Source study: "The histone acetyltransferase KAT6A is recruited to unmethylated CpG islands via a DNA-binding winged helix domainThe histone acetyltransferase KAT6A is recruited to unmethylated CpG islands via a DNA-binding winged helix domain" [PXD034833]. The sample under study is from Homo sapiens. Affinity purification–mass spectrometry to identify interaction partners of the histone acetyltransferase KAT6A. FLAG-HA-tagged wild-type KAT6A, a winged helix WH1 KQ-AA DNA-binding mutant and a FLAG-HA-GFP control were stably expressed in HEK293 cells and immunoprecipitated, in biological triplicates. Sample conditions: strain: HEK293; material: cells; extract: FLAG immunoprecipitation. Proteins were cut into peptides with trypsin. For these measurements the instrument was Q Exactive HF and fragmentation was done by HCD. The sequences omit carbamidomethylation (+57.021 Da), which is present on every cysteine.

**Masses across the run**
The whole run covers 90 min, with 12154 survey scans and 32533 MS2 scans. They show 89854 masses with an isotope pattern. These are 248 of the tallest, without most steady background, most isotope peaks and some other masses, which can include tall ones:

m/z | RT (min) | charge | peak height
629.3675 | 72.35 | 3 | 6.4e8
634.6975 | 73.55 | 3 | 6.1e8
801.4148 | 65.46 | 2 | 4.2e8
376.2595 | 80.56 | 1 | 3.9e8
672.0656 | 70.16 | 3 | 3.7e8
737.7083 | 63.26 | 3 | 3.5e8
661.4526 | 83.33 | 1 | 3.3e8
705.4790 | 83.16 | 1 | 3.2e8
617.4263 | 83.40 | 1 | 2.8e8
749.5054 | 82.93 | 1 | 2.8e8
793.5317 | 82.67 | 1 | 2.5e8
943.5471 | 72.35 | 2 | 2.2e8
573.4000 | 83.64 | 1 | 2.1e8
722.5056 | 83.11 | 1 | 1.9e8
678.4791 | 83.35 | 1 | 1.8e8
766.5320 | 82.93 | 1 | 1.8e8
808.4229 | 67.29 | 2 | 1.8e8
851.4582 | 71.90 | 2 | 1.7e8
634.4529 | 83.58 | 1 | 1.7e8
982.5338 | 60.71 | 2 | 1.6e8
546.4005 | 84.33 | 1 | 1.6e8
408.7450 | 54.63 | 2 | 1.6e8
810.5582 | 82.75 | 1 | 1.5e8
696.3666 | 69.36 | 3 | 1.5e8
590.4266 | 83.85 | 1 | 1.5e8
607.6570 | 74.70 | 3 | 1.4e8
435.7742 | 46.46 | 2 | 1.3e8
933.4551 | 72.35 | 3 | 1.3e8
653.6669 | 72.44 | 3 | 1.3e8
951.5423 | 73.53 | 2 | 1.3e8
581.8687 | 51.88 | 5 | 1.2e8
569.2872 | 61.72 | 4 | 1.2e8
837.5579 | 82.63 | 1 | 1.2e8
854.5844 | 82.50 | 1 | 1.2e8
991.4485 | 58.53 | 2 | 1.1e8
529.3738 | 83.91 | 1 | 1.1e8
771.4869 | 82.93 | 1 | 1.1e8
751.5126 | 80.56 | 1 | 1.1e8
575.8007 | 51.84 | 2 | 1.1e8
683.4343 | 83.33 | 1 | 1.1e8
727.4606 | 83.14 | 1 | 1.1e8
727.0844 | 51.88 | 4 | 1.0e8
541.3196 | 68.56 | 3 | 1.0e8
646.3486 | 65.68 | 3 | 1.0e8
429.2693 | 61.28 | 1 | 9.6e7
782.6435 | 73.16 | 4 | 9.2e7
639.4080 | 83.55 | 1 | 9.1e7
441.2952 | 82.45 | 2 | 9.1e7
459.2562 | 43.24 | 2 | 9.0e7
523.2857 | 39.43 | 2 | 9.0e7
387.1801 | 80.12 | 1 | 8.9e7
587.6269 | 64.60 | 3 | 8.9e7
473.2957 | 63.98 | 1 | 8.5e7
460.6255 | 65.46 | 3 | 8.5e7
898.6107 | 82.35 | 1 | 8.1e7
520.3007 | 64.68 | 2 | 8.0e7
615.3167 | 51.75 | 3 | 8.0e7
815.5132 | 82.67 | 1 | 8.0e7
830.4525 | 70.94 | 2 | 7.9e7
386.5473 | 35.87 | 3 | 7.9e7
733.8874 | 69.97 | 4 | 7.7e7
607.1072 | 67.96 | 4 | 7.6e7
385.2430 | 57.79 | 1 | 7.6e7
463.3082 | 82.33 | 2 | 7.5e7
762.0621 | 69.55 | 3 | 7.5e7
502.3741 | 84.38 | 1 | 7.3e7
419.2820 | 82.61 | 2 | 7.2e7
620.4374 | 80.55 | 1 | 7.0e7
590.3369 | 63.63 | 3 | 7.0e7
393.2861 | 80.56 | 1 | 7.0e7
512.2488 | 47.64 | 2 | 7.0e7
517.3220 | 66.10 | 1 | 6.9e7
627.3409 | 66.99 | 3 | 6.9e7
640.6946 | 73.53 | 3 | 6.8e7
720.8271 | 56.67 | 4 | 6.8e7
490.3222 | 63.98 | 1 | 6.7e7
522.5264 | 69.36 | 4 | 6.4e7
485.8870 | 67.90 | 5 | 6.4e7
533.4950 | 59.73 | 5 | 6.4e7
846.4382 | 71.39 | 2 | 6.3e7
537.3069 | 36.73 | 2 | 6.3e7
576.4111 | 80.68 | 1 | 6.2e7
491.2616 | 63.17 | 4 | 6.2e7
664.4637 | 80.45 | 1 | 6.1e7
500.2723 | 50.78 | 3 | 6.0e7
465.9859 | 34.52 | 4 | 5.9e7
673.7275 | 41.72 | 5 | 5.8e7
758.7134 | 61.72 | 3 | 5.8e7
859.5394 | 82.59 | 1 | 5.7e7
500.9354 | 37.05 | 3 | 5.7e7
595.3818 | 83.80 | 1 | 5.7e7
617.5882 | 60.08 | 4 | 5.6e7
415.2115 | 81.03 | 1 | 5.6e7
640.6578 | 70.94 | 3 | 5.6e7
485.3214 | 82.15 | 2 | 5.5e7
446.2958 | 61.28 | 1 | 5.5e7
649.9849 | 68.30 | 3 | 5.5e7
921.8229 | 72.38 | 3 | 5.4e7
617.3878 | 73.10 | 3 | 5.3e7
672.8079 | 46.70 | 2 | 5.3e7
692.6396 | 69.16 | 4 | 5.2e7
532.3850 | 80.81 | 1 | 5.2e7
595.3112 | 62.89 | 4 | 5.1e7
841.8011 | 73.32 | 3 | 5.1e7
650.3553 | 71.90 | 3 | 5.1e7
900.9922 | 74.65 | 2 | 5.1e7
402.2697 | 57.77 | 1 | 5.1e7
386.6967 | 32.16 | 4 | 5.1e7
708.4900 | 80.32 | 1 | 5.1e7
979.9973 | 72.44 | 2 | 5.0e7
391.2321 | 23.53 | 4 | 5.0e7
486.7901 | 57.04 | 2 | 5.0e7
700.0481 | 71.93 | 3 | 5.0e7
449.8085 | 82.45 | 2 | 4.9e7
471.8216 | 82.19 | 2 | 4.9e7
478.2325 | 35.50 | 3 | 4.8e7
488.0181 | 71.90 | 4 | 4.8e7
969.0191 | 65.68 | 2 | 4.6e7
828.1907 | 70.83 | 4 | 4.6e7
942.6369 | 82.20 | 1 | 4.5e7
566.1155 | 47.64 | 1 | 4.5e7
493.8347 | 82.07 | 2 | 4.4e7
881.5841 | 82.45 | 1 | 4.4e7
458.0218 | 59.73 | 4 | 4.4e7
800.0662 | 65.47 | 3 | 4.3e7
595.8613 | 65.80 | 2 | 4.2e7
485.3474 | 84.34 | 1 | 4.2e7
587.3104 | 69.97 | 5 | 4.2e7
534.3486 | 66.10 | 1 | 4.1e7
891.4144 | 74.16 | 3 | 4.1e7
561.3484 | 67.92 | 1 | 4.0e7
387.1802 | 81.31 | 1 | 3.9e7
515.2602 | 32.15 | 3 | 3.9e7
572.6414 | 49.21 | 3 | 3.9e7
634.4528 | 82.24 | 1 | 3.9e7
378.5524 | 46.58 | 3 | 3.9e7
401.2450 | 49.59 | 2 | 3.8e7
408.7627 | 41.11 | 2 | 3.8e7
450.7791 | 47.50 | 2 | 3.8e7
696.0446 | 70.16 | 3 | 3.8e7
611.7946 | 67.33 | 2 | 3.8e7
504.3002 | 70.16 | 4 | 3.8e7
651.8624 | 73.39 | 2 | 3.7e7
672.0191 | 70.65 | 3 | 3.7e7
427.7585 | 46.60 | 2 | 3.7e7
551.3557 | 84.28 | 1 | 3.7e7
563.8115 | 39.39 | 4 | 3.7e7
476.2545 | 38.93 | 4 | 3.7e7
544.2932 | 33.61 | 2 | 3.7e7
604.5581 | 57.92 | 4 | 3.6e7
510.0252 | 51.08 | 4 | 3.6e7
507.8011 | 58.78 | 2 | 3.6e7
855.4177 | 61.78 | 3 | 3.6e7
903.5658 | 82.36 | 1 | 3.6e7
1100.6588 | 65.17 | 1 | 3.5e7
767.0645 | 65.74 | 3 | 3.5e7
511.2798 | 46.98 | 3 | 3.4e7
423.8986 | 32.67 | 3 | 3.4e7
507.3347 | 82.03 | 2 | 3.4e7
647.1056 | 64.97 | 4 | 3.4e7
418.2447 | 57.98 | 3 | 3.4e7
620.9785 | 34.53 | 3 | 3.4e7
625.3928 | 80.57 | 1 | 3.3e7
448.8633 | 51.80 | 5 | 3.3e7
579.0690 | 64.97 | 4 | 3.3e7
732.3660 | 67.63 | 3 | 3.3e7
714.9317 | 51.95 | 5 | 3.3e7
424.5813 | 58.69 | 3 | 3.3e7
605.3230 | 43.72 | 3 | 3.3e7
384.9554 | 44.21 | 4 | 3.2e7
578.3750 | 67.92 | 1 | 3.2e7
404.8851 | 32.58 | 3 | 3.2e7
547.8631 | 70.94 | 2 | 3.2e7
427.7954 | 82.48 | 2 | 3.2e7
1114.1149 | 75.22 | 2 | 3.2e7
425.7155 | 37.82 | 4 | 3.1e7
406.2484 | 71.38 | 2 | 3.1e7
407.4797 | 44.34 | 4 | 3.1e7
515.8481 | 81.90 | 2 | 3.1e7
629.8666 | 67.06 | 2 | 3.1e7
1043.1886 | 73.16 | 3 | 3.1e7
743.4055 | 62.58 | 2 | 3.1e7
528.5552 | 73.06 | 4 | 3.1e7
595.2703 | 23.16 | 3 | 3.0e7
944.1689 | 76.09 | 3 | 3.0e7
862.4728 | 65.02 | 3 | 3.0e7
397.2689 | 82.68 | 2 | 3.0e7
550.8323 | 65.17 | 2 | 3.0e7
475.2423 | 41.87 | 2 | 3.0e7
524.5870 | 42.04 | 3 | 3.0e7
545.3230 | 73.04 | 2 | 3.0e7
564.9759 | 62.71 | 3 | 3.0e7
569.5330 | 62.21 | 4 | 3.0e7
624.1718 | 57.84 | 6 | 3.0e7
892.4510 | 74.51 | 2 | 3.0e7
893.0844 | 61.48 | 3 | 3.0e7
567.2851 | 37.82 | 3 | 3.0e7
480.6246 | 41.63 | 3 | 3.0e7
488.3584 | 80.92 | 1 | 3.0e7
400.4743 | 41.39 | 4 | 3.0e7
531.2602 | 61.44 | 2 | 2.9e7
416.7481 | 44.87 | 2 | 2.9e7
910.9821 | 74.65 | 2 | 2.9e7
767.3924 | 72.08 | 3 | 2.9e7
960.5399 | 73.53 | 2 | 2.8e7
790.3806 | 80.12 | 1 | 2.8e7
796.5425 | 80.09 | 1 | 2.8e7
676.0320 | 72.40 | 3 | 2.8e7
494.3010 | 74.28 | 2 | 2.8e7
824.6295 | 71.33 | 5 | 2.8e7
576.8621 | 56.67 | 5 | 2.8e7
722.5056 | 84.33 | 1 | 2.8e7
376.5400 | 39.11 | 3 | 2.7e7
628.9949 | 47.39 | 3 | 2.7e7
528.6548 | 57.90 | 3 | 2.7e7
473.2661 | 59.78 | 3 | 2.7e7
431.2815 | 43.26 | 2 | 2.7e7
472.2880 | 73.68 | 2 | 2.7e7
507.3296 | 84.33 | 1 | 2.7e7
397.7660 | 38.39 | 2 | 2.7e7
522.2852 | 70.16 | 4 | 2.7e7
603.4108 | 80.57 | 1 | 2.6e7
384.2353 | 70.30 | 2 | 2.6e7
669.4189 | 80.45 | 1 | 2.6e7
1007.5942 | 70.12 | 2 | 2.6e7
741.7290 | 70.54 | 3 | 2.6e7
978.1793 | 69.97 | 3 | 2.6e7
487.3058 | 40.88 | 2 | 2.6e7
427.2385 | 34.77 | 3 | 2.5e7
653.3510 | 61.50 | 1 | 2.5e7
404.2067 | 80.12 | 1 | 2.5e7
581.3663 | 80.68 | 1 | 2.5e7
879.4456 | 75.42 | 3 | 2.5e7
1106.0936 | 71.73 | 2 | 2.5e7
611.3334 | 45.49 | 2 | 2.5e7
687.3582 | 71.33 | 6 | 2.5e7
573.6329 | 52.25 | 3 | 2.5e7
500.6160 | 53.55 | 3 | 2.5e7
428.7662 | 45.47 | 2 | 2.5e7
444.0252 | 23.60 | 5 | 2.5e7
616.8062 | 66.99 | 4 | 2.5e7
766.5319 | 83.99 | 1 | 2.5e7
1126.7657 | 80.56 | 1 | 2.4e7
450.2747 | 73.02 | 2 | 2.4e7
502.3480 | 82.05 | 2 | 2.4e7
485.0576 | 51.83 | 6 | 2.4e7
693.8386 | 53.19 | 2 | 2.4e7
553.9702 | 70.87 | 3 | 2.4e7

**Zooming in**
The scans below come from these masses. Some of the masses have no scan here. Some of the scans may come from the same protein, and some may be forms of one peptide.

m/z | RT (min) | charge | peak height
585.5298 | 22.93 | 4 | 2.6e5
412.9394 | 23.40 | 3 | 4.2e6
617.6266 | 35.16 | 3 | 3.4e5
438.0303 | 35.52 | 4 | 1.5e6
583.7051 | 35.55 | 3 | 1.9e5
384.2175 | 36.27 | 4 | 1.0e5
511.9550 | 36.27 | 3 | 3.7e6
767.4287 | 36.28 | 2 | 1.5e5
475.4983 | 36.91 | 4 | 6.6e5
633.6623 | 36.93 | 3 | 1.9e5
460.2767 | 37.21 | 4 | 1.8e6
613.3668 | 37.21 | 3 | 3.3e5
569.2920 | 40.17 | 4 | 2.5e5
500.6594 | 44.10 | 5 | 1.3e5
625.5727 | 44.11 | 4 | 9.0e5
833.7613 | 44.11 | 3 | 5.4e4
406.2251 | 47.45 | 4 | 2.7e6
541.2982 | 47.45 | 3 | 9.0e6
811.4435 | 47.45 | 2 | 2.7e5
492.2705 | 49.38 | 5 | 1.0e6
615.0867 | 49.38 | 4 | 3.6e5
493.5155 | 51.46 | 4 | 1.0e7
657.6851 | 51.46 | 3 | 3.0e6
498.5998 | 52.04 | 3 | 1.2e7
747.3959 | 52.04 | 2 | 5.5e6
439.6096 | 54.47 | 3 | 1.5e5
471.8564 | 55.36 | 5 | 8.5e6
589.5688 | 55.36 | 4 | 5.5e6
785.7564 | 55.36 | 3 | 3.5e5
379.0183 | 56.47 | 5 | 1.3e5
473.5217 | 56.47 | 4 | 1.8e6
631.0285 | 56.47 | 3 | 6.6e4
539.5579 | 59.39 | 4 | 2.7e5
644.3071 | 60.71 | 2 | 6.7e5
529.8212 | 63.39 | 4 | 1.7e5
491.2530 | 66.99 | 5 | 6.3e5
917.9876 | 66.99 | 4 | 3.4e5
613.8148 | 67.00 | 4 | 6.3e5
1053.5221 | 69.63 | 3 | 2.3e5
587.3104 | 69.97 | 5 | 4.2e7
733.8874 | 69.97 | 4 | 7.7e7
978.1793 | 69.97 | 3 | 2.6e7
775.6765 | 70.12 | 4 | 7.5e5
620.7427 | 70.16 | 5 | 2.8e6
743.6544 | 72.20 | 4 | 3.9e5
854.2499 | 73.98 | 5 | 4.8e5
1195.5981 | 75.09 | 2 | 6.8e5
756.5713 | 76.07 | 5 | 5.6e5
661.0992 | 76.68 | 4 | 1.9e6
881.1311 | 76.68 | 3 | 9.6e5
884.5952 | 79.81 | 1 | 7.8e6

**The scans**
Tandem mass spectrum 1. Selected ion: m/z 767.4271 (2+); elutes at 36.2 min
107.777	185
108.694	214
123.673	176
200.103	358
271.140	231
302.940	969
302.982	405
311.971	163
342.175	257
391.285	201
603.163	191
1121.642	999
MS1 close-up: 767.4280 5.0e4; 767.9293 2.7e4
Potential peptides:
#1 AQAAAPASVPAQAPKR	fairly high, 90%
Annotation: b2 (200.103), b3 (271.140), b4 (342.175), y11 (1121.642)

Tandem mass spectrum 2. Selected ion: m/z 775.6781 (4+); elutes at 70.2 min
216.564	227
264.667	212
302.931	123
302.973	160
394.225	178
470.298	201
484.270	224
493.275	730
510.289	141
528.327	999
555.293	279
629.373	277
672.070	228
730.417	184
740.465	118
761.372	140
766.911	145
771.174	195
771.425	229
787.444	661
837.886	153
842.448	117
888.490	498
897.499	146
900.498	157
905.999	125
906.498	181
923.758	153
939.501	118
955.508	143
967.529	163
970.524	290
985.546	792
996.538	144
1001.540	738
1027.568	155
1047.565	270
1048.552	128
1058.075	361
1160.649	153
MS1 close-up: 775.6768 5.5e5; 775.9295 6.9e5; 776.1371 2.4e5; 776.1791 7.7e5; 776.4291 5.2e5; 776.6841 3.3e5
Potential peptides:
#1 IGLTKLNCFLEQDLKLDIPTGTTPQRK	high, 99%
Annotation: y4^2 (264.667), y7^2 (394.225), internal DLKL (470.298), y9-H2O^2 (484.270), y9^2 (493.275), y4 (528.327), y5 (629.373), y6 (730.417), b7 (740.465), p-H2O^4 (771.174), p-NH3^4 (771.425), y7 (787.444), y8 (888.490), y16-NH3^2 (897.499), b8 (900.498), y16^2 (905.999), y16^2 13C (906.498), y24^3 (939.501), y9-H2O (967.529), y17^2 (970.524), y9 (985.546), b17^2 (1001.540), b9 (1047.565), b18^2 (1058.075), b10 (1160.649)

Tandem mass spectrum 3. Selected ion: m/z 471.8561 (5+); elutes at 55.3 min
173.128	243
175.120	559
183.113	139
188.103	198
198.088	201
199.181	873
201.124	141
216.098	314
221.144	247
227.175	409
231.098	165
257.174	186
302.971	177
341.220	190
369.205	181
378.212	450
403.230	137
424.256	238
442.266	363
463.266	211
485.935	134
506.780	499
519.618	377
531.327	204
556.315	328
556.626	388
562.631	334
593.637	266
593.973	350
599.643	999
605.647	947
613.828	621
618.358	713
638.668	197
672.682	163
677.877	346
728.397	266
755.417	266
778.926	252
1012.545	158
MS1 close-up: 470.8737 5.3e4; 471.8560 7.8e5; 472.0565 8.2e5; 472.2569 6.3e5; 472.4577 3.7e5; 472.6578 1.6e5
Potential peptides:
#1 LLNTVEETTKDVSGLHSKLDR	high, 99%
Annotation: internal TV-CO (173.128), y1 (175.120), internal TV-H2O (183.113), internal NT-CO (188.103), internal NT-H2O (198.088), a2 (199.181), internal TV (201.124), internal NT (216.098), b2 (227.175), internal ET (231.098), b3 (341.220), y6-H2O^2 (369.205), y6^2 (378.212), y3 (403.230), b4-H2O (424.256), b4 (442.266), y8^2 (463.266), y13^3 (485.935), y9^2 (506.780), y14^3 (519.618), y4 (531.327), y10^2 (556.315), y15^3 (562.631), y16^3 (605.647), y11^2 (613.828), y5 (618.358), y17^3 (638.668), y12^2 (677.877), y13^2 (728.397), y6 (755.417), y14^2 (778.926), y9 (1012.545)

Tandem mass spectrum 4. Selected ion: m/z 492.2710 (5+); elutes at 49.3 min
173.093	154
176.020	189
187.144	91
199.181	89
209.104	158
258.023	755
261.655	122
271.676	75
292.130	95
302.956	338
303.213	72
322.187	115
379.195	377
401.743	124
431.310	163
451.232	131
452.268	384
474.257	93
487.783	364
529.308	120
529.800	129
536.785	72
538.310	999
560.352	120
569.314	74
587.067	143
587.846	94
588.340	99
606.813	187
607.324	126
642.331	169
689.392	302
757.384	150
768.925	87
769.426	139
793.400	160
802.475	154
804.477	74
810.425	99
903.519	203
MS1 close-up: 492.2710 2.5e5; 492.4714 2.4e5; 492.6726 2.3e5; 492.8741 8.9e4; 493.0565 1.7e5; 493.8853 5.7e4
Potential peptides:
#1 LAHEVGWKYQAVTATLEEKRK	high, 99%
Annotation: internal TA (173.093), internal AH (209.104), y4-H2O^2 (271.676), internal YQ (292.130), y2 (303.213), b3 (322.187), y6^2 (401.743), y3 (431.310), b4 (451.232), y7^2 (452.268), y8^2 (487.783), y9-H2O^2 (529.308), y9-NH3^2 (529.800), y9^2 (538.310), y4 (560.352), y10^2 (587.846), b10^2 (606.813), b6 (607.324), b11^2 (642.331), y5 (689.392), y13^2 (768.925), y13^2 13C (769.426), b7 (793.400), y6 (802.475), y7 (903.519)

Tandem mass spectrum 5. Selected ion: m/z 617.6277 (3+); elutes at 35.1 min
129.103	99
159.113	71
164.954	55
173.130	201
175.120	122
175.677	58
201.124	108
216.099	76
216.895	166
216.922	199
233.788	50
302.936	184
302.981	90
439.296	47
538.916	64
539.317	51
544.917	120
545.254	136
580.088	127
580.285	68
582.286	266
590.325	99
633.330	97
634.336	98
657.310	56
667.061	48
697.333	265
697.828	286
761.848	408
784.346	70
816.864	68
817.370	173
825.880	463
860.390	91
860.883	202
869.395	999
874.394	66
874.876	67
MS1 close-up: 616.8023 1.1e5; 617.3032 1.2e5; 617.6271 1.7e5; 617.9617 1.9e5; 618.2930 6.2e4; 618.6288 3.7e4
Potential peptides:
#1 ISQETEQRCESLNTR	high, 99%
Annotation: a2 (173.130), y1 (175.120), b2 (201.124), internal SQ (216.099), y9^2 (582.286), y5 (590.325), y11^2 (697.333), y11^2 13C (697.828), y12^2 (761.848), y13-H2O^2 (816.864), y13-NH3^2 (817.370), y13^2 (825.880), y14-H2O^2 (860.390), y14-NH3^2 (860.883), y14^2 (869.395)

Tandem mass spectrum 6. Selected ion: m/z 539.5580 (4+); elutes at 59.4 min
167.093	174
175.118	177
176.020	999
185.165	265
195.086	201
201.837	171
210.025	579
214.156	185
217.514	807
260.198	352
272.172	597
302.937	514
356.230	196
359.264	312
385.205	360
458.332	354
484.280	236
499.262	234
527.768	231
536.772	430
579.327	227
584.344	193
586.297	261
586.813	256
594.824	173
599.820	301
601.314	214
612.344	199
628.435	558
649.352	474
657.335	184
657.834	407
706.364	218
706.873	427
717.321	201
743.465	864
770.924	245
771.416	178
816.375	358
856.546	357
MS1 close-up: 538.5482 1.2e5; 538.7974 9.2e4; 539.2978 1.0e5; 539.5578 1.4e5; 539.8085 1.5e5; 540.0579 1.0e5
Potential peptides:
#1 GKGGSGDSAVKQVQIDGLVVLK	fairly high, 90%
Annotation: y2 (260.198), internal VKQ (356.230), y3 (359.264), internal DGLV (385.205), y4 (458.332), b12-H2O^2 (527.768), b12^2 (536.772), b13^2 (586.297), y6 (628.435), b15^2 (706.873), b9 (717.321), y7 (743.465), b10 (816.375), y8 (856.546)

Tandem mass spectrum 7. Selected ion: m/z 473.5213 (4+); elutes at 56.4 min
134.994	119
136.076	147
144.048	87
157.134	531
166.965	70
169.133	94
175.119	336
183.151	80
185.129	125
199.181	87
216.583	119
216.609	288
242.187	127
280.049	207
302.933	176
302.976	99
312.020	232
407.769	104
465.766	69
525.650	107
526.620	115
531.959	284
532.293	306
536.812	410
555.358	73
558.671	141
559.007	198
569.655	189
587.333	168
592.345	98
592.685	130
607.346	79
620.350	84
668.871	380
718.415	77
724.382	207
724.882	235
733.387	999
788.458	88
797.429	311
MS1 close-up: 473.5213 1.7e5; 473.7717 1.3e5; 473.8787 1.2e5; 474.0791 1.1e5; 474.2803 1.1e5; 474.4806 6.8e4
Potential peptides:
#1 ALIKEYTEEIERLKR	high, 99%
Annotation: immonium Y (136.076), a2 (157.134), y1 (175.119), b2 (185.129), internal IK (242.187), y6^2 (407.769), y12^3 (531.959), y12^3 13C (532.293), y8^2 (536.812), b5 (555.358), y13^3 (569.655), y9^2 (587.333), y14^3 (607.346), y10^2 (668.871), b6 (718.415), y11-H2O^2 (724.382), y11-NH3^2 (724.882), y11^2 (733.387), y12^2 (797.429)

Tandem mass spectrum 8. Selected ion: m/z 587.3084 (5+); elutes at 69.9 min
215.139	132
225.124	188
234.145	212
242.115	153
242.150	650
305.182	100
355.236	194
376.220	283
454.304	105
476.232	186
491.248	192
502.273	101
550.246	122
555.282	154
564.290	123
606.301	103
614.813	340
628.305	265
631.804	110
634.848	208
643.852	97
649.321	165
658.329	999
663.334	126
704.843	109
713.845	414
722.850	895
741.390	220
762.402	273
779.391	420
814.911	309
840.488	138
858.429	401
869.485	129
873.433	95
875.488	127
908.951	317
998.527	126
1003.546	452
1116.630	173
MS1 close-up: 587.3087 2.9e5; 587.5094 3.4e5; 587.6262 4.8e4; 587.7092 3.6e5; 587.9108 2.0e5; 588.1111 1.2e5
Potential peptides:
#1 LQLVKEEYITSALESTEEKLHDAASK	high, 99%
Annotation: internal IT (215.139), b2-NH3 (225.124), y2 (234.145), b2 (242.150), y3 (305.182), b3 (355.236), y4 (376.220), b4 (454.304), y5 (491.248), b8^2 (502.273), y10-H2O^2 (555.282), y10^2 (564.290), y17^3 (606.301), y11^2 (614.813), y6 (628.305), b11-H2O^2 (643.852), y12-H2O^2 (649.321), y12^2 (658.329), y13-H2O^2 (713.845), y13^2 (722.850), y7 (741.390), y14^2 (779.391), y15^2 (814.911), b7 (840.488), y16^2 (858.429), y8 (869.485), y17^2 (908.951), y9 (998.527), b8 (1003.546), b9 (1116.630)

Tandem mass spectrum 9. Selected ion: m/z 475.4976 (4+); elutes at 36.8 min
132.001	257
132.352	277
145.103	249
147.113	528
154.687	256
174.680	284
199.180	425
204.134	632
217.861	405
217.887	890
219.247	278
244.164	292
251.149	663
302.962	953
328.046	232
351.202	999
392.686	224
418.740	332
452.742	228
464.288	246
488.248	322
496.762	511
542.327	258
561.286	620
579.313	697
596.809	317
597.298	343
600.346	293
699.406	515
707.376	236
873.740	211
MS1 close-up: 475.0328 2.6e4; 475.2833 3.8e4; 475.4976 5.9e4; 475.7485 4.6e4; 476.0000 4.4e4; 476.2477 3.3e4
Potential peptides:
#1 KKAVDQHNAEAQDIFGK	high, 99%
Annotation: y1 (147.113), y2 (204.134), y3 (351.202), b8-NH3^2 (452.742), y4 (464.288), b9-NH3^2 (488.248), b9^2 (496.762), b5 (542.327), b10^2 (561.286), y5 (579.313), b11^2 (596.809), y6 (707.376)

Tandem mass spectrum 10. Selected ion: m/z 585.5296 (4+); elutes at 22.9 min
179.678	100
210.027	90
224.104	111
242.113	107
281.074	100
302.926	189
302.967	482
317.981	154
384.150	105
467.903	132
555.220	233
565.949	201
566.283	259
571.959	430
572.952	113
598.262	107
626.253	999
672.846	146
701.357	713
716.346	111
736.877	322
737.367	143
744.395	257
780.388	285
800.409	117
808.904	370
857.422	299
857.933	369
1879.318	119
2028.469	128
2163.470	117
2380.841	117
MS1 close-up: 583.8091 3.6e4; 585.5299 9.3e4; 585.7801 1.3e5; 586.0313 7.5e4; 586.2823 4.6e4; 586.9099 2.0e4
Potential peptides:
#1 SHESNAPGSAGGQASEKPREGTGK	fairly high, 90%
Annotation: internal PGS-H2O (224.104), internal PGS (242.113), y14^3 (467.903), b5 (555.220), y18^3 (571.959), b6 (626.253), y13^2 (672.846), y14^2 (701.357), y15^2 (736.877), y7 (744.395), y16^2 (780.388), y17^2 (808.904), y18^2 (857.422)

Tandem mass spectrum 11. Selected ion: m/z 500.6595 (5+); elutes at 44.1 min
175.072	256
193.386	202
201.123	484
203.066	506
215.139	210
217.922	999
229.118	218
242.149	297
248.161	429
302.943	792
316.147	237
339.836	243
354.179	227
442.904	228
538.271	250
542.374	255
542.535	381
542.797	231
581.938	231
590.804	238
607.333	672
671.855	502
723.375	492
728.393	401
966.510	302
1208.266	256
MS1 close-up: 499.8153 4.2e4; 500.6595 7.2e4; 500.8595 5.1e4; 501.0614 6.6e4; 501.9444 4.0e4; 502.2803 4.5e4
Potential peptides:
#1 SDLQNKTQELETTQKHLQETK	fairly high, 90%
Annotation: a2 (175.072), b2 (203.066), y2 (248.161), b3 (316.147), y10^2 (607.333), y11^2 (671.855), y12^2 (728.393)

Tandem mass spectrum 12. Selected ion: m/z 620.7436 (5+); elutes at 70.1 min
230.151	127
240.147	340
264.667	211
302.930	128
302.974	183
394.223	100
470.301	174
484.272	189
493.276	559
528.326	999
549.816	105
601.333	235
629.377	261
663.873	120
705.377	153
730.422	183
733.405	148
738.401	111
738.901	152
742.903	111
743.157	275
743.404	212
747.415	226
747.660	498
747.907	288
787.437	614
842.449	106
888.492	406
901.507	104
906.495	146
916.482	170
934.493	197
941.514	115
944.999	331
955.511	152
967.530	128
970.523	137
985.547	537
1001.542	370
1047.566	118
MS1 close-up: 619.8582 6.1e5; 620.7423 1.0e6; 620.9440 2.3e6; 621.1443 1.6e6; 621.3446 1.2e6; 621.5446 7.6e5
Same neutral mass as scan 2, in a different charge state and at about the same time. Recurring here: scan 2's y5, y6, y7, y7^2, y8, y9, y9^2 and y17^2.
Potential peptides:
#1 IGLTKLNCFLEQDLKLDIPTGTTPQRK	fairly high, 90%
Annotation: internal TK (230.151), y4^2 (264.667), y7^2 (394.223), internal DLKL (470.301), y9-H2O^2 (484.272), y9^2 (493.276), y4 (528.326), y10^2 (549.816), y5 (629.377), y12^2 (663.873), y6 (730.422), y7 (787.437), y8 (888.492), y9-H2O (967.530), y17^2 (970.523), y9 (985.547), b17^2 (1001.542), b9 (1047.566)

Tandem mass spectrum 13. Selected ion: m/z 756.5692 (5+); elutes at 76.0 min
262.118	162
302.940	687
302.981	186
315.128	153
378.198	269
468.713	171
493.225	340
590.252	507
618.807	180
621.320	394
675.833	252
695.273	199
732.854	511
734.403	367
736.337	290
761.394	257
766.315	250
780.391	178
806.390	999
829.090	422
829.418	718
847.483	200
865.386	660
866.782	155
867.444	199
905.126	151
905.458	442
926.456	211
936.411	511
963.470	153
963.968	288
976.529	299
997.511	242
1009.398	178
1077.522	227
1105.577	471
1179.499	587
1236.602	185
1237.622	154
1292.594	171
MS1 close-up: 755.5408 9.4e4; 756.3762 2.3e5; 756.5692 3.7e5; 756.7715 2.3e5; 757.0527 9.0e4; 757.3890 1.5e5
Potential peptides:
#1 AVDQHNAEAQDIFGKNLNSLFNNMEELIKDGSSK with an M+2 precursor	low, 50%
#2 AVDQHNAEAQDIFGKNLN[Deamidated]SLFNNMEELIKDGSSK with an M+1 precursor	very low, 35%
#3 AVDQHNAEAQDIFGKN[Deamidated]LNSLFNNMEELIKDGSSK with an M+1 precursor	very low, 10%
The extra dalton could be deamidation or an isotope peak.
Annotation for the first candidate: internal FN (262.118), internal NAE (315.128), y4 (378.198), b9^2 (468.713), y5 (493.225), b11^2 (590.252), y11^2 (618.807), y6 (621.320), y12^2 (675.833), y13^2 (732.854), y7 (734.403), b7 (736.337), y14^2 (806.390), y22^3 (829.090), y22^3 13C (829.418), y8 (847.483), b8 (865.386), y23^3 (866.782), y24^3 (905.126), y24^3 13C (905.458), b17^2 (926.456), b9 (936.411), y17^2 (963.470), y17^2 13C (963.968), y9 (976.529), y10 (1105.577), b11 (1179.499), y11 (1236.602), b12 (1292.594)

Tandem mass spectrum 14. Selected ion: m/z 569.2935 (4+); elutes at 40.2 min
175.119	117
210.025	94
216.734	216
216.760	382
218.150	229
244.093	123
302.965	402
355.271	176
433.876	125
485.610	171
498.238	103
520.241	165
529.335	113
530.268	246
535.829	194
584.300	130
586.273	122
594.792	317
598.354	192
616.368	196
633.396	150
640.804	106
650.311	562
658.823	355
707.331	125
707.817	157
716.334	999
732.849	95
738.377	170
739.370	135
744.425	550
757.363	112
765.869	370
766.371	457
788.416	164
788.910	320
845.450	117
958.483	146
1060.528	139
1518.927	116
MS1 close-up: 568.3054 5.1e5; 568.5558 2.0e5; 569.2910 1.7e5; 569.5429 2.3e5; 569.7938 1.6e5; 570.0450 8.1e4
Potential peptides:
#1 KLISSSQVDQETGFNRHEAK	high, 99%
Annotation: y2 (218.150), internal DQ (244.093), b3 (355.271), b5 (529.335), y9^2 (530.268), y10-NH3^2 (586.273), y10^2 (594.792), b6-H2O (598.354), b6 (616.368), y11-NH3^2 (650.311), y11^2 (658.823), y12-H2O^2 (707.331), y12-NH3^2 (707.817), y12^2 (716.334), b7 (744.425), y13-NH3^2 (757.363), y13^2 (765.869), y13^2 13C (766.371), y8 (958.483)

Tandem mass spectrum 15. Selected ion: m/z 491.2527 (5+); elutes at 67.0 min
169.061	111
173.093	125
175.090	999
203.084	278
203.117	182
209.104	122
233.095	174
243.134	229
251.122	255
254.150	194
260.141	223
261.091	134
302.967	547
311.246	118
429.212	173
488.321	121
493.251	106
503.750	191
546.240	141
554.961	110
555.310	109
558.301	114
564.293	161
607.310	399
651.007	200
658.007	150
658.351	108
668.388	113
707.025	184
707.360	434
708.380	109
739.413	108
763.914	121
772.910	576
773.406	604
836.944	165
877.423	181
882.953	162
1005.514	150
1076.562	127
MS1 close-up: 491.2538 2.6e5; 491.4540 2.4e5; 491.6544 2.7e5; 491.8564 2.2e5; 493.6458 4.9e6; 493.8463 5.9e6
Potential peptides:
#1 AMEGIFMKPSELLKAEAHHAEL	fairly high, 90%
Annotation: a2 (175.090), b2 (203.084), y2-H2O (243.134), y15^3 (558.301), y17^3 (651.007), y14-H2O^2 (763.914), y14^2 (772.910), y14^2 13C (773.406), y15^2 (836.944), y8 (877.423), y9 (1005.514)

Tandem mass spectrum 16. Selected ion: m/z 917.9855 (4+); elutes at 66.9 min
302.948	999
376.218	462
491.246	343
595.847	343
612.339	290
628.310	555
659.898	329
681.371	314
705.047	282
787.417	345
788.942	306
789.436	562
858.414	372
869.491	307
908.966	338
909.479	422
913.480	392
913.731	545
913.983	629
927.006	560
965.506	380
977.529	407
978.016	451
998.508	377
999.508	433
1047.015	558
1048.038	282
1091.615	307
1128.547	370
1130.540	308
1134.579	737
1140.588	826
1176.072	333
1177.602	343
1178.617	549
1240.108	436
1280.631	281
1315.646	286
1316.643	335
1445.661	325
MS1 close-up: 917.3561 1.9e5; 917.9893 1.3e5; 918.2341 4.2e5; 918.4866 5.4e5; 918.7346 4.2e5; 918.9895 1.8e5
Relative to scan 8, the neutral mass is about 736.41 Da heavier. The peaks in common include scan 8's y4, y5, y6, y8, y9, y16^2 and y17^2.
Potential peptides:
#1 HLQETKLQLVKEEYITSALESTEEKLHDAASK	fairly high, 90%
Annotation: y4 (376.218), y5 (491.246), b10^2 (595.847), y6 (628.310), b11^2 (659.898), b13^2 (788.942), y16^2 (858.414), y8 (869.491), y17^2 (908.966), p-H2O^4 (913.480), p-NH3^4 (913.731), p-NH3^4 13C (913.983), b15^2 (927.006), y18^2 (965.506), b16^2 (977.529), y9 (998.508), y9 13C (999.508), y19^2 (1047.015), b18-NH3^2 (1048.038), b9 (1091.615), y21^2 (1176.072), y22^2 (1240.108), y23-H2O^2 (1280.631), y12 (1315.646), y12 13C (1316.643)

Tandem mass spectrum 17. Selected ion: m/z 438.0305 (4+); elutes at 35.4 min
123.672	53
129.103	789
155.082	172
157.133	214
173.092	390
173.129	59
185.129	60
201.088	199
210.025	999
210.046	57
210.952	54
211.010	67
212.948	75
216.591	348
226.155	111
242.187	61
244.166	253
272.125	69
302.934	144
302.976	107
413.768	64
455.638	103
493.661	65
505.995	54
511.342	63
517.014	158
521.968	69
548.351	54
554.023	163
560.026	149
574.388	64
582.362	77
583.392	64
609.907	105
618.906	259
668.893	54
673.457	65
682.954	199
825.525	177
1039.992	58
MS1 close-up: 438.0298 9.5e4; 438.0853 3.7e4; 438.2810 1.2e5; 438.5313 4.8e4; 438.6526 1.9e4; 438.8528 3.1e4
Potential peptides:
#1 AEAIKALVKPKEVKPK	high, 99%
Annotation: y1-H2O (129.103), a2 (173.092), b2 (201.088), y2-H2O (226.155), y2 (244.166), b3 (272.125), y12^3 (455.638), y14^3 (517.014), y15^3 (560.026), y10-H2O^2 (574.388), y5-H2O (582.362), y10^2 (583.392), y11-H2O^2 (609.907), y11^2 (618.906), y12^2 (682.954), y7 (825.525)

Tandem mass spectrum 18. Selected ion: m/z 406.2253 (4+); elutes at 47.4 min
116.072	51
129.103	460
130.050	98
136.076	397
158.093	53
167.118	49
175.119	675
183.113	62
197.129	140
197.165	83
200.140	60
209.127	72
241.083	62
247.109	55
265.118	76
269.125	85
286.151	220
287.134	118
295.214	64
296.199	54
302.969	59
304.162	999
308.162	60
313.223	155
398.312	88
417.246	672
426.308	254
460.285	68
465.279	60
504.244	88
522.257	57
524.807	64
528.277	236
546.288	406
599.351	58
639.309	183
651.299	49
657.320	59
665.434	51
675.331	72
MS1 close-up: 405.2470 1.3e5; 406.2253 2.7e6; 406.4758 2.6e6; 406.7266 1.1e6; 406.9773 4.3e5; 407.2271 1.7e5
Potential peptides:
#1 KALIKEYTEEIER	high, 99%
Annotation: immonium Y (136.076), y1-NH3 (158.093), y1 (175.119), b2-NH3 (183.113), b2 (200.140), y3^2 (209.127), internal YT-H2O (247.109), internal YT (265.118), y2-H2O (286.151), y2-NH3 (287.134), b3-H2O (295.214), b3-NH3 (296.199), y2 (304.162), b3 (313.223), a4 (398.312), y3 (417.246), b4 (426.308), b8-H2O^2 (465.279), internal KEYT (522.257), y4-H2O (528.277), y4 (546.288), y5-H2O (657.320), b6-H2O (665.434), y5 (675.331)

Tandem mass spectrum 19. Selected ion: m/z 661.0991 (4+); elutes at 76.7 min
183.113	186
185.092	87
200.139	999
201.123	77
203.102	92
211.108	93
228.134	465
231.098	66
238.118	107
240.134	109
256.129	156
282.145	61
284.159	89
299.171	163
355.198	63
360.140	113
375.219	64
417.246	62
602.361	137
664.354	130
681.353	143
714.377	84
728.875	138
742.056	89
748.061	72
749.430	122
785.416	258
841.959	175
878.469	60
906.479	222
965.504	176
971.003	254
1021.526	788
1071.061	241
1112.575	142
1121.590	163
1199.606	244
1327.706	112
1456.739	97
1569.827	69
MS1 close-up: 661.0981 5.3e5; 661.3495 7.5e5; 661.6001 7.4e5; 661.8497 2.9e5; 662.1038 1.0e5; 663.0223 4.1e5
Potential peptides:
#1 NLATTVTEEILEKSFSEFGKLER	high, 99%
Annotation: internal TV-H2O (183.113), internal TT-H2O (185.092), a2 (200.139), internal TV (201.123), internal TT (203.102), b2-NH3 (211.108), b2 (228.134), internal TE (231.098), b3-NH3 (282.145), b3 (299.171), internal TEE (360.140), y6^2 (375.219), y3 (417.246), y5 (602.361), y11^2 (664.354), y17^3 (681.353), y18^3 (714.377), y12^2 (728.875), y19^3 (748.061), y6 (749.430), y13^2 (785.416), y14^2 (841.959), y7 (878.469), y15^2 (906.479), y8 (965.504), y16^2 (971.003), y17^2 (1021.526), y18^2 (1071.061), y9 (1112.575), y19^2 (1121.590), y10 (1199.606), y11 (1327.706), y12 (1456.739), y13 (1569.827)

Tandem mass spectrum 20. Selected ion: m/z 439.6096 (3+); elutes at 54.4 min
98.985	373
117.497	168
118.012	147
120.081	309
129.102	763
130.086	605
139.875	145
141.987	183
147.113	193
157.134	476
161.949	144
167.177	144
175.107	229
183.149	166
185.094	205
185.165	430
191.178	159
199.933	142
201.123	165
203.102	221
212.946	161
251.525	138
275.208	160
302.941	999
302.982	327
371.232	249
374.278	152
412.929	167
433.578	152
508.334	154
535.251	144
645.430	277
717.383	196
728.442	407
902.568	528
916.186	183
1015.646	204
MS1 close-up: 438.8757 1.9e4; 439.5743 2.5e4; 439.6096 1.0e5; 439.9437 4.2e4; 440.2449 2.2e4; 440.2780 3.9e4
Potential peptides:
#1 TTVISAVGTIVKK	high, 99%
Annotation: y1-H2O (129.102), y1-NH3 (130.086), y1 (147.113), a2 (175.107), b2-H2O (185.094), b2 (203.102), y2 (275.208), internal VISA (371.232), y3 (374.278), y10^2 (508.334), y6 (645.430), y9 (902.568), y10 (1015.646)

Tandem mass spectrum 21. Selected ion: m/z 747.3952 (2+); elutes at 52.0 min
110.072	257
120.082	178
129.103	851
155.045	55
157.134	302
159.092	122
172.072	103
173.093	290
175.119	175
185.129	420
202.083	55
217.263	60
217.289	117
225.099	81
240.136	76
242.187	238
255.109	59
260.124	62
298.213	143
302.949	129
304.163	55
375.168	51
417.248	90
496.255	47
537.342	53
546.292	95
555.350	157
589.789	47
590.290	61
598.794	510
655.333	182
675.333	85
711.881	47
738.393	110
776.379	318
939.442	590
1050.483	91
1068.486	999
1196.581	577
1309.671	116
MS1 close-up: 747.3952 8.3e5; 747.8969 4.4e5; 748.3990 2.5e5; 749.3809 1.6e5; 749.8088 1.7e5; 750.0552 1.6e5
Against scan 18, this peptide measures about 128.10 Da lighter. Recurring here: scan 18's y1, y2, y3, y4 and y5. Shifted by that mass: scan 18's b3 to 185.129 (b2 here), b4 to 298.213 (b3 here).
Potential peptides:
#1 ALIKEYTEEIER	high, 99%
Annotation: a2 (157.134), y1 (175.119), b2 (185.129), internal IK (242.187), b3 (298.213), y2 (304.163), y3 (417.248), b5-H2O (537.342), y4 (546.292), b5 (555.350), y9-H2O^2 (589.789), y9-H2O^2 13C (590.290), y9^2 (598.794), y10^2 (655.333), y5 (675.333), y11^2 (711.881), p-H2O^2 (738.393), y6 (776.379), y7 (939.442), y8-H2O (1050.483), y8 (1068.486), y9 (1196.581), y10 (1309.671)

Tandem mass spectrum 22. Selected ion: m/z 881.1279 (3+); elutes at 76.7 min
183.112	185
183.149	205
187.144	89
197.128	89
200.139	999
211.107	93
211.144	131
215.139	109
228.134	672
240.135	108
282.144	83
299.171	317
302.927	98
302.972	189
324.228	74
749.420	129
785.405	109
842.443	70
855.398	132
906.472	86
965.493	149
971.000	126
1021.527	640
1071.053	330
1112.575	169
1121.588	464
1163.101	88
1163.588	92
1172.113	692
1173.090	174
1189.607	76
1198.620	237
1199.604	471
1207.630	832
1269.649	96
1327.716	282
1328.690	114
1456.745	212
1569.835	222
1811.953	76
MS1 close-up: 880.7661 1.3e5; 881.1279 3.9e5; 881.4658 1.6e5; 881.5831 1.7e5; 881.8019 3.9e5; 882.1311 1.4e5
Same neutral mass as scan 19, at another charge and at about the same time. The peaks in common include scan 19's y12, y13, y13^2, y15^2, y16^2, y17^2, y18^2 and y19^2.
Potential peptides:
#1 NLATTVTEEILEKSFSEFGKLER	high, 99%
Annotation: a2 (200.139), b2-NH3 (211.107), b2 (228.134), b3-NH3 (282.144), b3 (299.171), y6 (749.420), y13^2 (785.405), y15^2 (906.472), y8 (965.493), y16^2 (971.000), y17^2 (1021.527), y18^2 (1071.053), y9 (1112.575), y19^2 (1121.588), y20-H2O^2 (1163.101), y20-NH3^2 (1163.588), y20^2 (1172.113), y21-H2O^2 (1198.620), y10 (1199.604), y21^2 (1207.630), y11 (1327.716), y12 (1456.745), y13 (1569.835), y15 (1811.953)

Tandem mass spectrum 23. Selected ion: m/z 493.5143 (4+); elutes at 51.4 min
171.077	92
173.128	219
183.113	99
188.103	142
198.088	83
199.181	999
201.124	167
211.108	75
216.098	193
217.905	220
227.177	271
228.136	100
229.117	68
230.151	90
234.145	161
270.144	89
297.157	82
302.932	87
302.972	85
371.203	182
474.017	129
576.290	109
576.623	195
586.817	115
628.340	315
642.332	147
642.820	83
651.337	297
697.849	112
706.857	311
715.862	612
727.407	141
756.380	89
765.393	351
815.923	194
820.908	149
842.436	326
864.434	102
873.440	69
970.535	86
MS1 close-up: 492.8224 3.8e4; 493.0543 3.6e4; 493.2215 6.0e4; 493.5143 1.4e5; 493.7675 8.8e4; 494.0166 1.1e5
Compared with scan 3, the neutral mass is about 384.22 Da lighter. Recurring here: that scan's b2. Shifted by that mass, divided by the ion's charge: scan 3's y5 to 234.145 (y2 here), y6 to 371.203 (y3 here), y9 to 628.340 (y6 here), y14^2 to 586.817 (y11^2 here).
Potential peptides:
#1 LLNTVEETTKDVSGLHSK	high, 99%
Annotation: internal TV-CO (173.128), internal TV-H2O (183.113), internal NT-CO (188.103), internal NT-H2O (198.088), a2 (199.181), internal TV (201.124), internal VE-H2O (211.108), internal NT (216.098), b2 (227.177), internal LN (228.136), internal VE (229.117), internal TK (230.151), y2 (234.145), y3 (371.203), y11^2 (586.817), y6 (628.340), y12-H2O^2 (642.332), y12-NH3^2 (642.820), y12^2 (651.337), b13-H2O^2 (706.857), y7 (727.407), y14-H2O^2 (756.380), y14^2 (765.393), y15^2 (815.923), y8 (842.436), y16-NH3^2 (864.434), y9 (970.535)

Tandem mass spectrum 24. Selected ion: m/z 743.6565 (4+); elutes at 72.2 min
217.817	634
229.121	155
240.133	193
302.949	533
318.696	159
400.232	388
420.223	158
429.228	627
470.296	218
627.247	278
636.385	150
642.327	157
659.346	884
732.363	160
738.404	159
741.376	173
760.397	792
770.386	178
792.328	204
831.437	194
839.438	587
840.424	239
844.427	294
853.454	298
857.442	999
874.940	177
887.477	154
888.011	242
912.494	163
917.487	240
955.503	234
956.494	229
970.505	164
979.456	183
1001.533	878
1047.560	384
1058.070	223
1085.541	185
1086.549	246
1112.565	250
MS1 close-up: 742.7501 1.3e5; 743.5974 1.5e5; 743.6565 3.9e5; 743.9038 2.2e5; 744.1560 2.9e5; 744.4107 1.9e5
Compared with scan 12, the neutral mass is about 128.08 Da lighter. Recurring here: that scan's b9 and b17^2. Moved by the same mass, divided by the ion's charge: scan 12's y4 to 400.232 (y3 here), y7 to 659.346 (y6 here), y8 to 760.397 (y7 here), y9 to 857.442 (y8 here), y9^2 to 429.228 (y8^2 here).
Potential peptides:
#1 IGLTKLNCFLEQDLKLDIPTGTTPQR	fairly high, 90%
Annotation: y3 (400.232), y8-H2O^2 (420.223), y8^2 (429.228), internal DLKL (470.296), y6-NH3 (642.327), y6 (659.346), y7 (760.397), y8-H2O (839.438), y8-NH3 (840.424), y8 (857.442), b15^2 (887.477), b17^2 (1001.533), b9 (1047.560), b18^2 (1058.070), y10 (1085.541), y10 13C (1086.549)

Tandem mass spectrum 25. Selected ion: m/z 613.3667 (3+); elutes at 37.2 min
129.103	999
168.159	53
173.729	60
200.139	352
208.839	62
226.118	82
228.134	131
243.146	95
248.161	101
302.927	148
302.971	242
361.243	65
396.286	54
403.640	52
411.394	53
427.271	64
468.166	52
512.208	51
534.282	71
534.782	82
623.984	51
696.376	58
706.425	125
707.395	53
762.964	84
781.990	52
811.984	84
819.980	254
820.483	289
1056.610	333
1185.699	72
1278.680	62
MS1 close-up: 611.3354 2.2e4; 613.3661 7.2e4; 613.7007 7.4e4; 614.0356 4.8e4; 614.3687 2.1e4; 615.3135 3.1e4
Potential peptides:
#1 AKNILNKPEVNQKLTK	fairly high, 90%
Annotation: y1-H2O (129.103), b2 (200.139), y2 (248.161), y3 (361.243), b4 (427.271), y12^2 (706.425), y13^2 (762.964), y14^2 (819.980), y14^2 13C (820.483), y9 (1056.610)

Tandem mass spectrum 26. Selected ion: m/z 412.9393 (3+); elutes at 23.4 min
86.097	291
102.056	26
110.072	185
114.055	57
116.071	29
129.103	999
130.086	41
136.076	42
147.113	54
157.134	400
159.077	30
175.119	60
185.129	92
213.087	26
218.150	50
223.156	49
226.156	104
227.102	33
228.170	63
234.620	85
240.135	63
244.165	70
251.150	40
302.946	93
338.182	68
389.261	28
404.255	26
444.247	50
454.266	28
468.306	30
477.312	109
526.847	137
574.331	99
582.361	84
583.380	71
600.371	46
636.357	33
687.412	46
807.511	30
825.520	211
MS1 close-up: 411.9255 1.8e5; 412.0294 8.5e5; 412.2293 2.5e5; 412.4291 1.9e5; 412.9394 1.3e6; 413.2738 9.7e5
Against scan 17, this peptide measures about 512.30 Da lighter. The peaks in common include that scan's y2, y7 and y10^2. Moved by the same mass, divided by the ion's charge: that scan's y15^3 to 389.261 (y10^3 here).
Potential peptides:
#1 ALVKPKEVKPK	high, 99%
Annotation: immonium L/I (86.097), immonium E (102.056), y1-H2O (129.103), y1-NH3 (130.086), y1 (147.113), a2 (157.134), b2 (185.129), y2-H2O (226.156), internal VK (228.170), y2 (244.165), y10^3 (389.261), y7-H2O^2 (404.255), internal PKEV (454.266), y8-H2O^2 (468.306), y8^2 (477.312), y9^2 (526.847), y5-H2O (582.361), y10^2 (583.380), y5 (600.371), y7-H2O (807.511), y7 (825.520)

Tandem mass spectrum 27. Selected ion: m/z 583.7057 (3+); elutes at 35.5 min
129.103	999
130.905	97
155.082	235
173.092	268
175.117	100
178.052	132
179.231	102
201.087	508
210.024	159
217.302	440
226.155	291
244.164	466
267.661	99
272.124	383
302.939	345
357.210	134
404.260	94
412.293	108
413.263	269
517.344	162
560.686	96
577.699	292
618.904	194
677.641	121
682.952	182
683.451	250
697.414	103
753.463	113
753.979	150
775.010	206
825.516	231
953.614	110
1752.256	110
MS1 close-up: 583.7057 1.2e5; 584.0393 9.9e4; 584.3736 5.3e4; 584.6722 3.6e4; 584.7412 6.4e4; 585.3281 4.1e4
Same neutral mass as scan 17, in a different charge state and at about the same time. The peaks in common include that scan's b2, b3, y2, y7, y11^2 and y12^2.
Potential peptides:
#1 AEAIKALVKPKEVKPK	high, 99%
Annotation: y1-H2O (129.103), a2 (173.092), b2 (201.087), y2-H2O (226.155), y2 (244.164), b3 (272.124), internal KEV (357.210), y7-H2O^2 (404.260), internal KALV (412.293), y7^2 (413.263), p-H2O^3 (577.699), y11^2 (618.904), y12^2 (682.952), y12^2 13C (683.451), b7 (697.414), b14^2 (753.463), y14^2 (775.010), y7 (825.516), y8 (953.614)

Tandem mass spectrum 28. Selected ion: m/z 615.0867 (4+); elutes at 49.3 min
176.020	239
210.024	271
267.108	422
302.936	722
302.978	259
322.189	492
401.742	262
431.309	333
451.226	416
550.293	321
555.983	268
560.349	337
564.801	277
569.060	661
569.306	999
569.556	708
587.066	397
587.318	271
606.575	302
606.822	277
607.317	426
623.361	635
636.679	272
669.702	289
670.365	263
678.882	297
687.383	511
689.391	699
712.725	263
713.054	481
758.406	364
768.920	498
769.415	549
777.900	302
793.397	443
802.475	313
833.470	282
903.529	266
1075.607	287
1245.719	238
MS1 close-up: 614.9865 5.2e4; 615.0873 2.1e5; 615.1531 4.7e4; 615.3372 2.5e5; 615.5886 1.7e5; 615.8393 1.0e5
The same neutral mass as scan 4, at another charge and at about the same time. Shared peaks include that scan's b10^2, y3, y4, y5, y6, y6^2, y7 and y13^2.
Potential peptides:
#1 LAHEVGWKYQAVTATLEEKRK	high, 99%
Annotation: internal HE (267.108), b3 (322.189), y6^2 (401.742), y3 (431.309), b4 (451.226), b5 (550.293), y4 (560.349), b10^2 (606.822), b6 (607.317), y11^2 (623.361), y16^3 (636.679), y17^3 (669.702), y12-NH3^2 (678.882), y12^2 (687.383), y5 (689.391), y18^3 (712.725), y18^3 13C (713.054), y19^3 (758.406), y13^2 (768.920), y13^2 13C (769.415), b14^2 (777.900), b7 (793.397), y6 (802.475), y7 (903.529), y9 (1075.607), y11 (1245.719)

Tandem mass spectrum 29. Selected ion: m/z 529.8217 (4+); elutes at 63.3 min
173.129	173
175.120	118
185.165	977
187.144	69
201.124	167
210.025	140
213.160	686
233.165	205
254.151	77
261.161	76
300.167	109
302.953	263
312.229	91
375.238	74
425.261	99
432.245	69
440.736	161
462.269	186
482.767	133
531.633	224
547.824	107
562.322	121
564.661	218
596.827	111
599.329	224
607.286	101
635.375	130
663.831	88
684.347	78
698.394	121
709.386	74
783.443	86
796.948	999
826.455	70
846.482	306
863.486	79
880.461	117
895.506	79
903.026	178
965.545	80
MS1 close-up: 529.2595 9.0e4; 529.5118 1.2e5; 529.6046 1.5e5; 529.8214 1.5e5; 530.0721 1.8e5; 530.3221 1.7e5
Potential peptides:
#1 VLVLVPTRELGIQVHSVTR	high, 99%
Annotation: internal VT-CO (173.129), y1 (175.120), a2 (185.165), internal VT (201.124), b2 (213.160), y5^2 (300.167), b3 (312.229), y3 (375.238), y4 (462.269), y14^3 (531.633), y15^3 (564.661), y5 (599.329), y17^3 (635.375), y6 (698.394), y14^2 (796.948), y7 (826.455), y15^2 (846.482), y16^2 (903.026)

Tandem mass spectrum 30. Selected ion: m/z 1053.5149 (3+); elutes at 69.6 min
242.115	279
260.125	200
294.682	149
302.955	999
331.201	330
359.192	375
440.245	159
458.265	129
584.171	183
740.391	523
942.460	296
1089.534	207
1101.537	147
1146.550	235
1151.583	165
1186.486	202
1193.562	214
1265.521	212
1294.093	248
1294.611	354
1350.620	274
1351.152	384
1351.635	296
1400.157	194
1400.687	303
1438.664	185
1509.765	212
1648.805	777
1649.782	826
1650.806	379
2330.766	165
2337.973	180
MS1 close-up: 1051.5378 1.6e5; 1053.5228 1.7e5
Potential peptides: not identified

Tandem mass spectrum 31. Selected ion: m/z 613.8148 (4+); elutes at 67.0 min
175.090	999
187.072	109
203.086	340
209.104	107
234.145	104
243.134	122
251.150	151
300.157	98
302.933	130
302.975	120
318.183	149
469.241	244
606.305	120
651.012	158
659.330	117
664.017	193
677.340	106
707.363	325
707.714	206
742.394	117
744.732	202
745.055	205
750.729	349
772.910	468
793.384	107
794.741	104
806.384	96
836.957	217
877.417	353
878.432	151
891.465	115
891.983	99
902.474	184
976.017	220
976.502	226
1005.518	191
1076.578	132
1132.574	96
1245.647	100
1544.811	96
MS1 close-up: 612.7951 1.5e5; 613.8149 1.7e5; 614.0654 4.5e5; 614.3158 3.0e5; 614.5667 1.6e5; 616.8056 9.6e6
The same neutral mass as scan 15, at another charge and at about the same time. Shared peaks include that scan's b2, y8, y9, y14^2, y15^2 and y17^3.
Potential peptides:
#1 AMEGIFMKPSELLKAEAHHAEL	high, 99%
Annotation: a2 (175.090), internal EG (187.072), b2 (203.086), internal AH (209.104), y2-H2O (243.134), internal EGI (300.157), internal GIF (318.183), y4 (469.241), y5 (606.305), y17^3 (651.012), y6-H2O (659.330), y6 (677.340), y19^3 (707.714), y20^3 (750.729), y14^2 (772.910), y7 (806.384), y15^2 (836.957), y8 (877.417), y16^2 (902.474), y17^2 (976.017), y9 (1005.518), y14 (1544.811)

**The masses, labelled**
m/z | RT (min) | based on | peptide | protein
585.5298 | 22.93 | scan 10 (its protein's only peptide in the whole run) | SHESNAPGSAGGQASEKPREGTGK | MIDEAS (rests on one peptide)
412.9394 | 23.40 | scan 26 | ALVKPKEVKPK | RPL29
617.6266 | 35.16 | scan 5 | ISQETEQRCESLNTR | KIF11
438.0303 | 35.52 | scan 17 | AEAIKALVKPKEVKPK | RPL29
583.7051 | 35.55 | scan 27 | AEAIKALVKPKEVKPK | RPL29
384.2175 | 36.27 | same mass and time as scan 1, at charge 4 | AQAAAPASVPAQAPKR | RPL29
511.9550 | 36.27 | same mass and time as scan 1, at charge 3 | AQAAAPASVPAQAPKR | RPL29
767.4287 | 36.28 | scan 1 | AQAAAPASVPAQAPKR | RPL29
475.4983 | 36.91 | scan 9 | KKAVDQHNAEAQDIFGK | KIF11
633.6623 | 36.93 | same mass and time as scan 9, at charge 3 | KKAVDQHNAEAQDIFGK | KIF11
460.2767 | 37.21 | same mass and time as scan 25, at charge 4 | AKNILNKPEVNQKLTK | KIF11
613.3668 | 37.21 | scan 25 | AKNILNKPEVNQKLTK | KIF11
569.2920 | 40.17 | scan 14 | KLISSSQVDQETGFNRHEAK | PJA2
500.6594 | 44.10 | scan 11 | SDLQNKTQELETTQKHLQETK | KIF11
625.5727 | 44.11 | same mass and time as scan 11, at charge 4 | SDLQNKTQELETTQKHLQETK | KIF11
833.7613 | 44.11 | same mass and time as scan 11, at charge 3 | SDLQNKTQELETTQKHLQETK | KIF11
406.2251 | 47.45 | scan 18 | KALIKEYTEEIER | KIF11
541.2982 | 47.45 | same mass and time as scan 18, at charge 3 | KALIKEYTEEIER | KIF11
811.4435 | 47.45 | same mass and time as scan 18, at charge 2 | KALIKEYTEEIER | KIF11
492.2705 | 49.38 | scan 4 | LAHEVGWKYQAVTATLEEKRK | RPL13A
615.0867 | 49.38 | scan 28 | LAHEVGWKYQAVTATLEEKRK | RPL13A
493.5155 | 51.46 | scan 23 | LLNTVEETTKDVSGLHSK | KIF11
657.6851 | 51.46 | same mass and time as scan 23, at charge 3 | LLNTVEETTKDVSGLHSK | KIF11
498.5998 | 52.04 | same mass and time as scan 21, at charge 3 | ALIKEYTEEIER | KIF11
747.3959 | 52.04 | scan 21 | ALIKEYTEEIER | KIF11
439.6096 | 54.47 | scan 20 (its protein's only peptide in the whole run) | TTVISAVGTIVKK | SAP30BP (rests on one peptide)
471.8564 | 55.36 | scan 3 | LLNTVEETTKDVSGLHSKLDR | KIF11
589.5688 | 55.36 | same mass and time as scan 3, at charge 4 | LLNTVEETTKDVSGLHSKLDR | KIF11
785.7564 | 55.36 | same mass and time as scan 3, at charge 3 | LLNTVEETTKDVSGLHSKLDR | KIF11
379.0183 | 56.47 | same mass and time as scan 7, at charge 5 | ALIKEYTEEIERLKR | KIF11
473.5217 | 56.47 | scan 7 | ALIKEYTEEIERLKR | KIF11
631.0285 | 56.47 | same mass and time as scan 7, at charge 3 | ALIKEYTEEIERLKR | KIF11
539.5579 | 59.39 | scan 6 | GKGGSGDSAVKQVQIDGLVVLK | EIF3H
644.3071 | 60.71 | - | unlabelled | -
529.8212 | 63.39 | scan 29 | VLVLVPTRELGIQVHSVTR | DDX27
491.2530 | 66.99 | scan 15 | AMEGIFMKPSELLKAEAHHAEL | SDF2
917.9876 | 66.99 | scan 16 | HLQETKLQLVKEEYITSALESTEEKLHDAASK | KIF11
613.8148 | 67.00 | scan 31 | AMEGIFMKPSELLKAEAHHAEL | SDF2
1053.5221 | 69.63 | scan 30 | unlabelled | -
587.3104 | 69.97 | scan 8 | LQLVKEEYITSALESTEEKLHDAASK | KIF11
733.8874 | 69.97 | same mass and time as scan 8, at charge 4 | LQLVKEEYITSALESTEEKLHDAASK | KIF11
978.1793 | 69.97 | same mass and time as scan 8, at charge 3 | LQLVKEEYITSALESTEEKLHDAASK | KIF11
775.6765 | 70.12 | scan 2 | IGLTKLNCFLEQDLKLDIPTGTTPQRK | KIF11
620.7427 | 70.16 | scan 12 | IGLTKLNCFLEQDLKLDIPTGTTPQRK | KIF11
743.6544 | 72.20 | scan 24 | IGLTKLNCFLEQDLKLDIPTGTTPQR | KIF11
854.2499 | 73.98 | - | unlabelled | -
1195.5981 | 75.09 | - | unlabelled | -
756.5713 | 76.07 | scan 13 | AVDQHNAEAQDIFGKNLNSLFNNMEELIKDGSSK with an M+2 precursor (uncertain) | KIF11
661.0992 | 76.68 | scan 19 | NLATTVTEEILEKSFSEFGKLER | HNRNPR
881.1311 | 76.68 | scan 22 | NLATTVTEEILEKSFSEFGKLER | HNRNPR
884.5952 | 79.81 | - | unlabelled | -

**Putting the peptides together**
- Scans 1, 17, 26 and 27: 3 peptides of Large ribosomal subunit protein eL29 (RPL29, P47914). These scans cover residues 69-84 and 135-150 of its 159 residues.
- Scans 2, 3, 5, 7, 8, 9, 11, 12, 13, 16, 18, 21, 23, 24 and 25: 14 peptides of Kinesin-like protein KIF11 (KIF11, P52732). These scans cover residues 356-387, 452-555, 811-825 and 904-930 of its 1056 residues.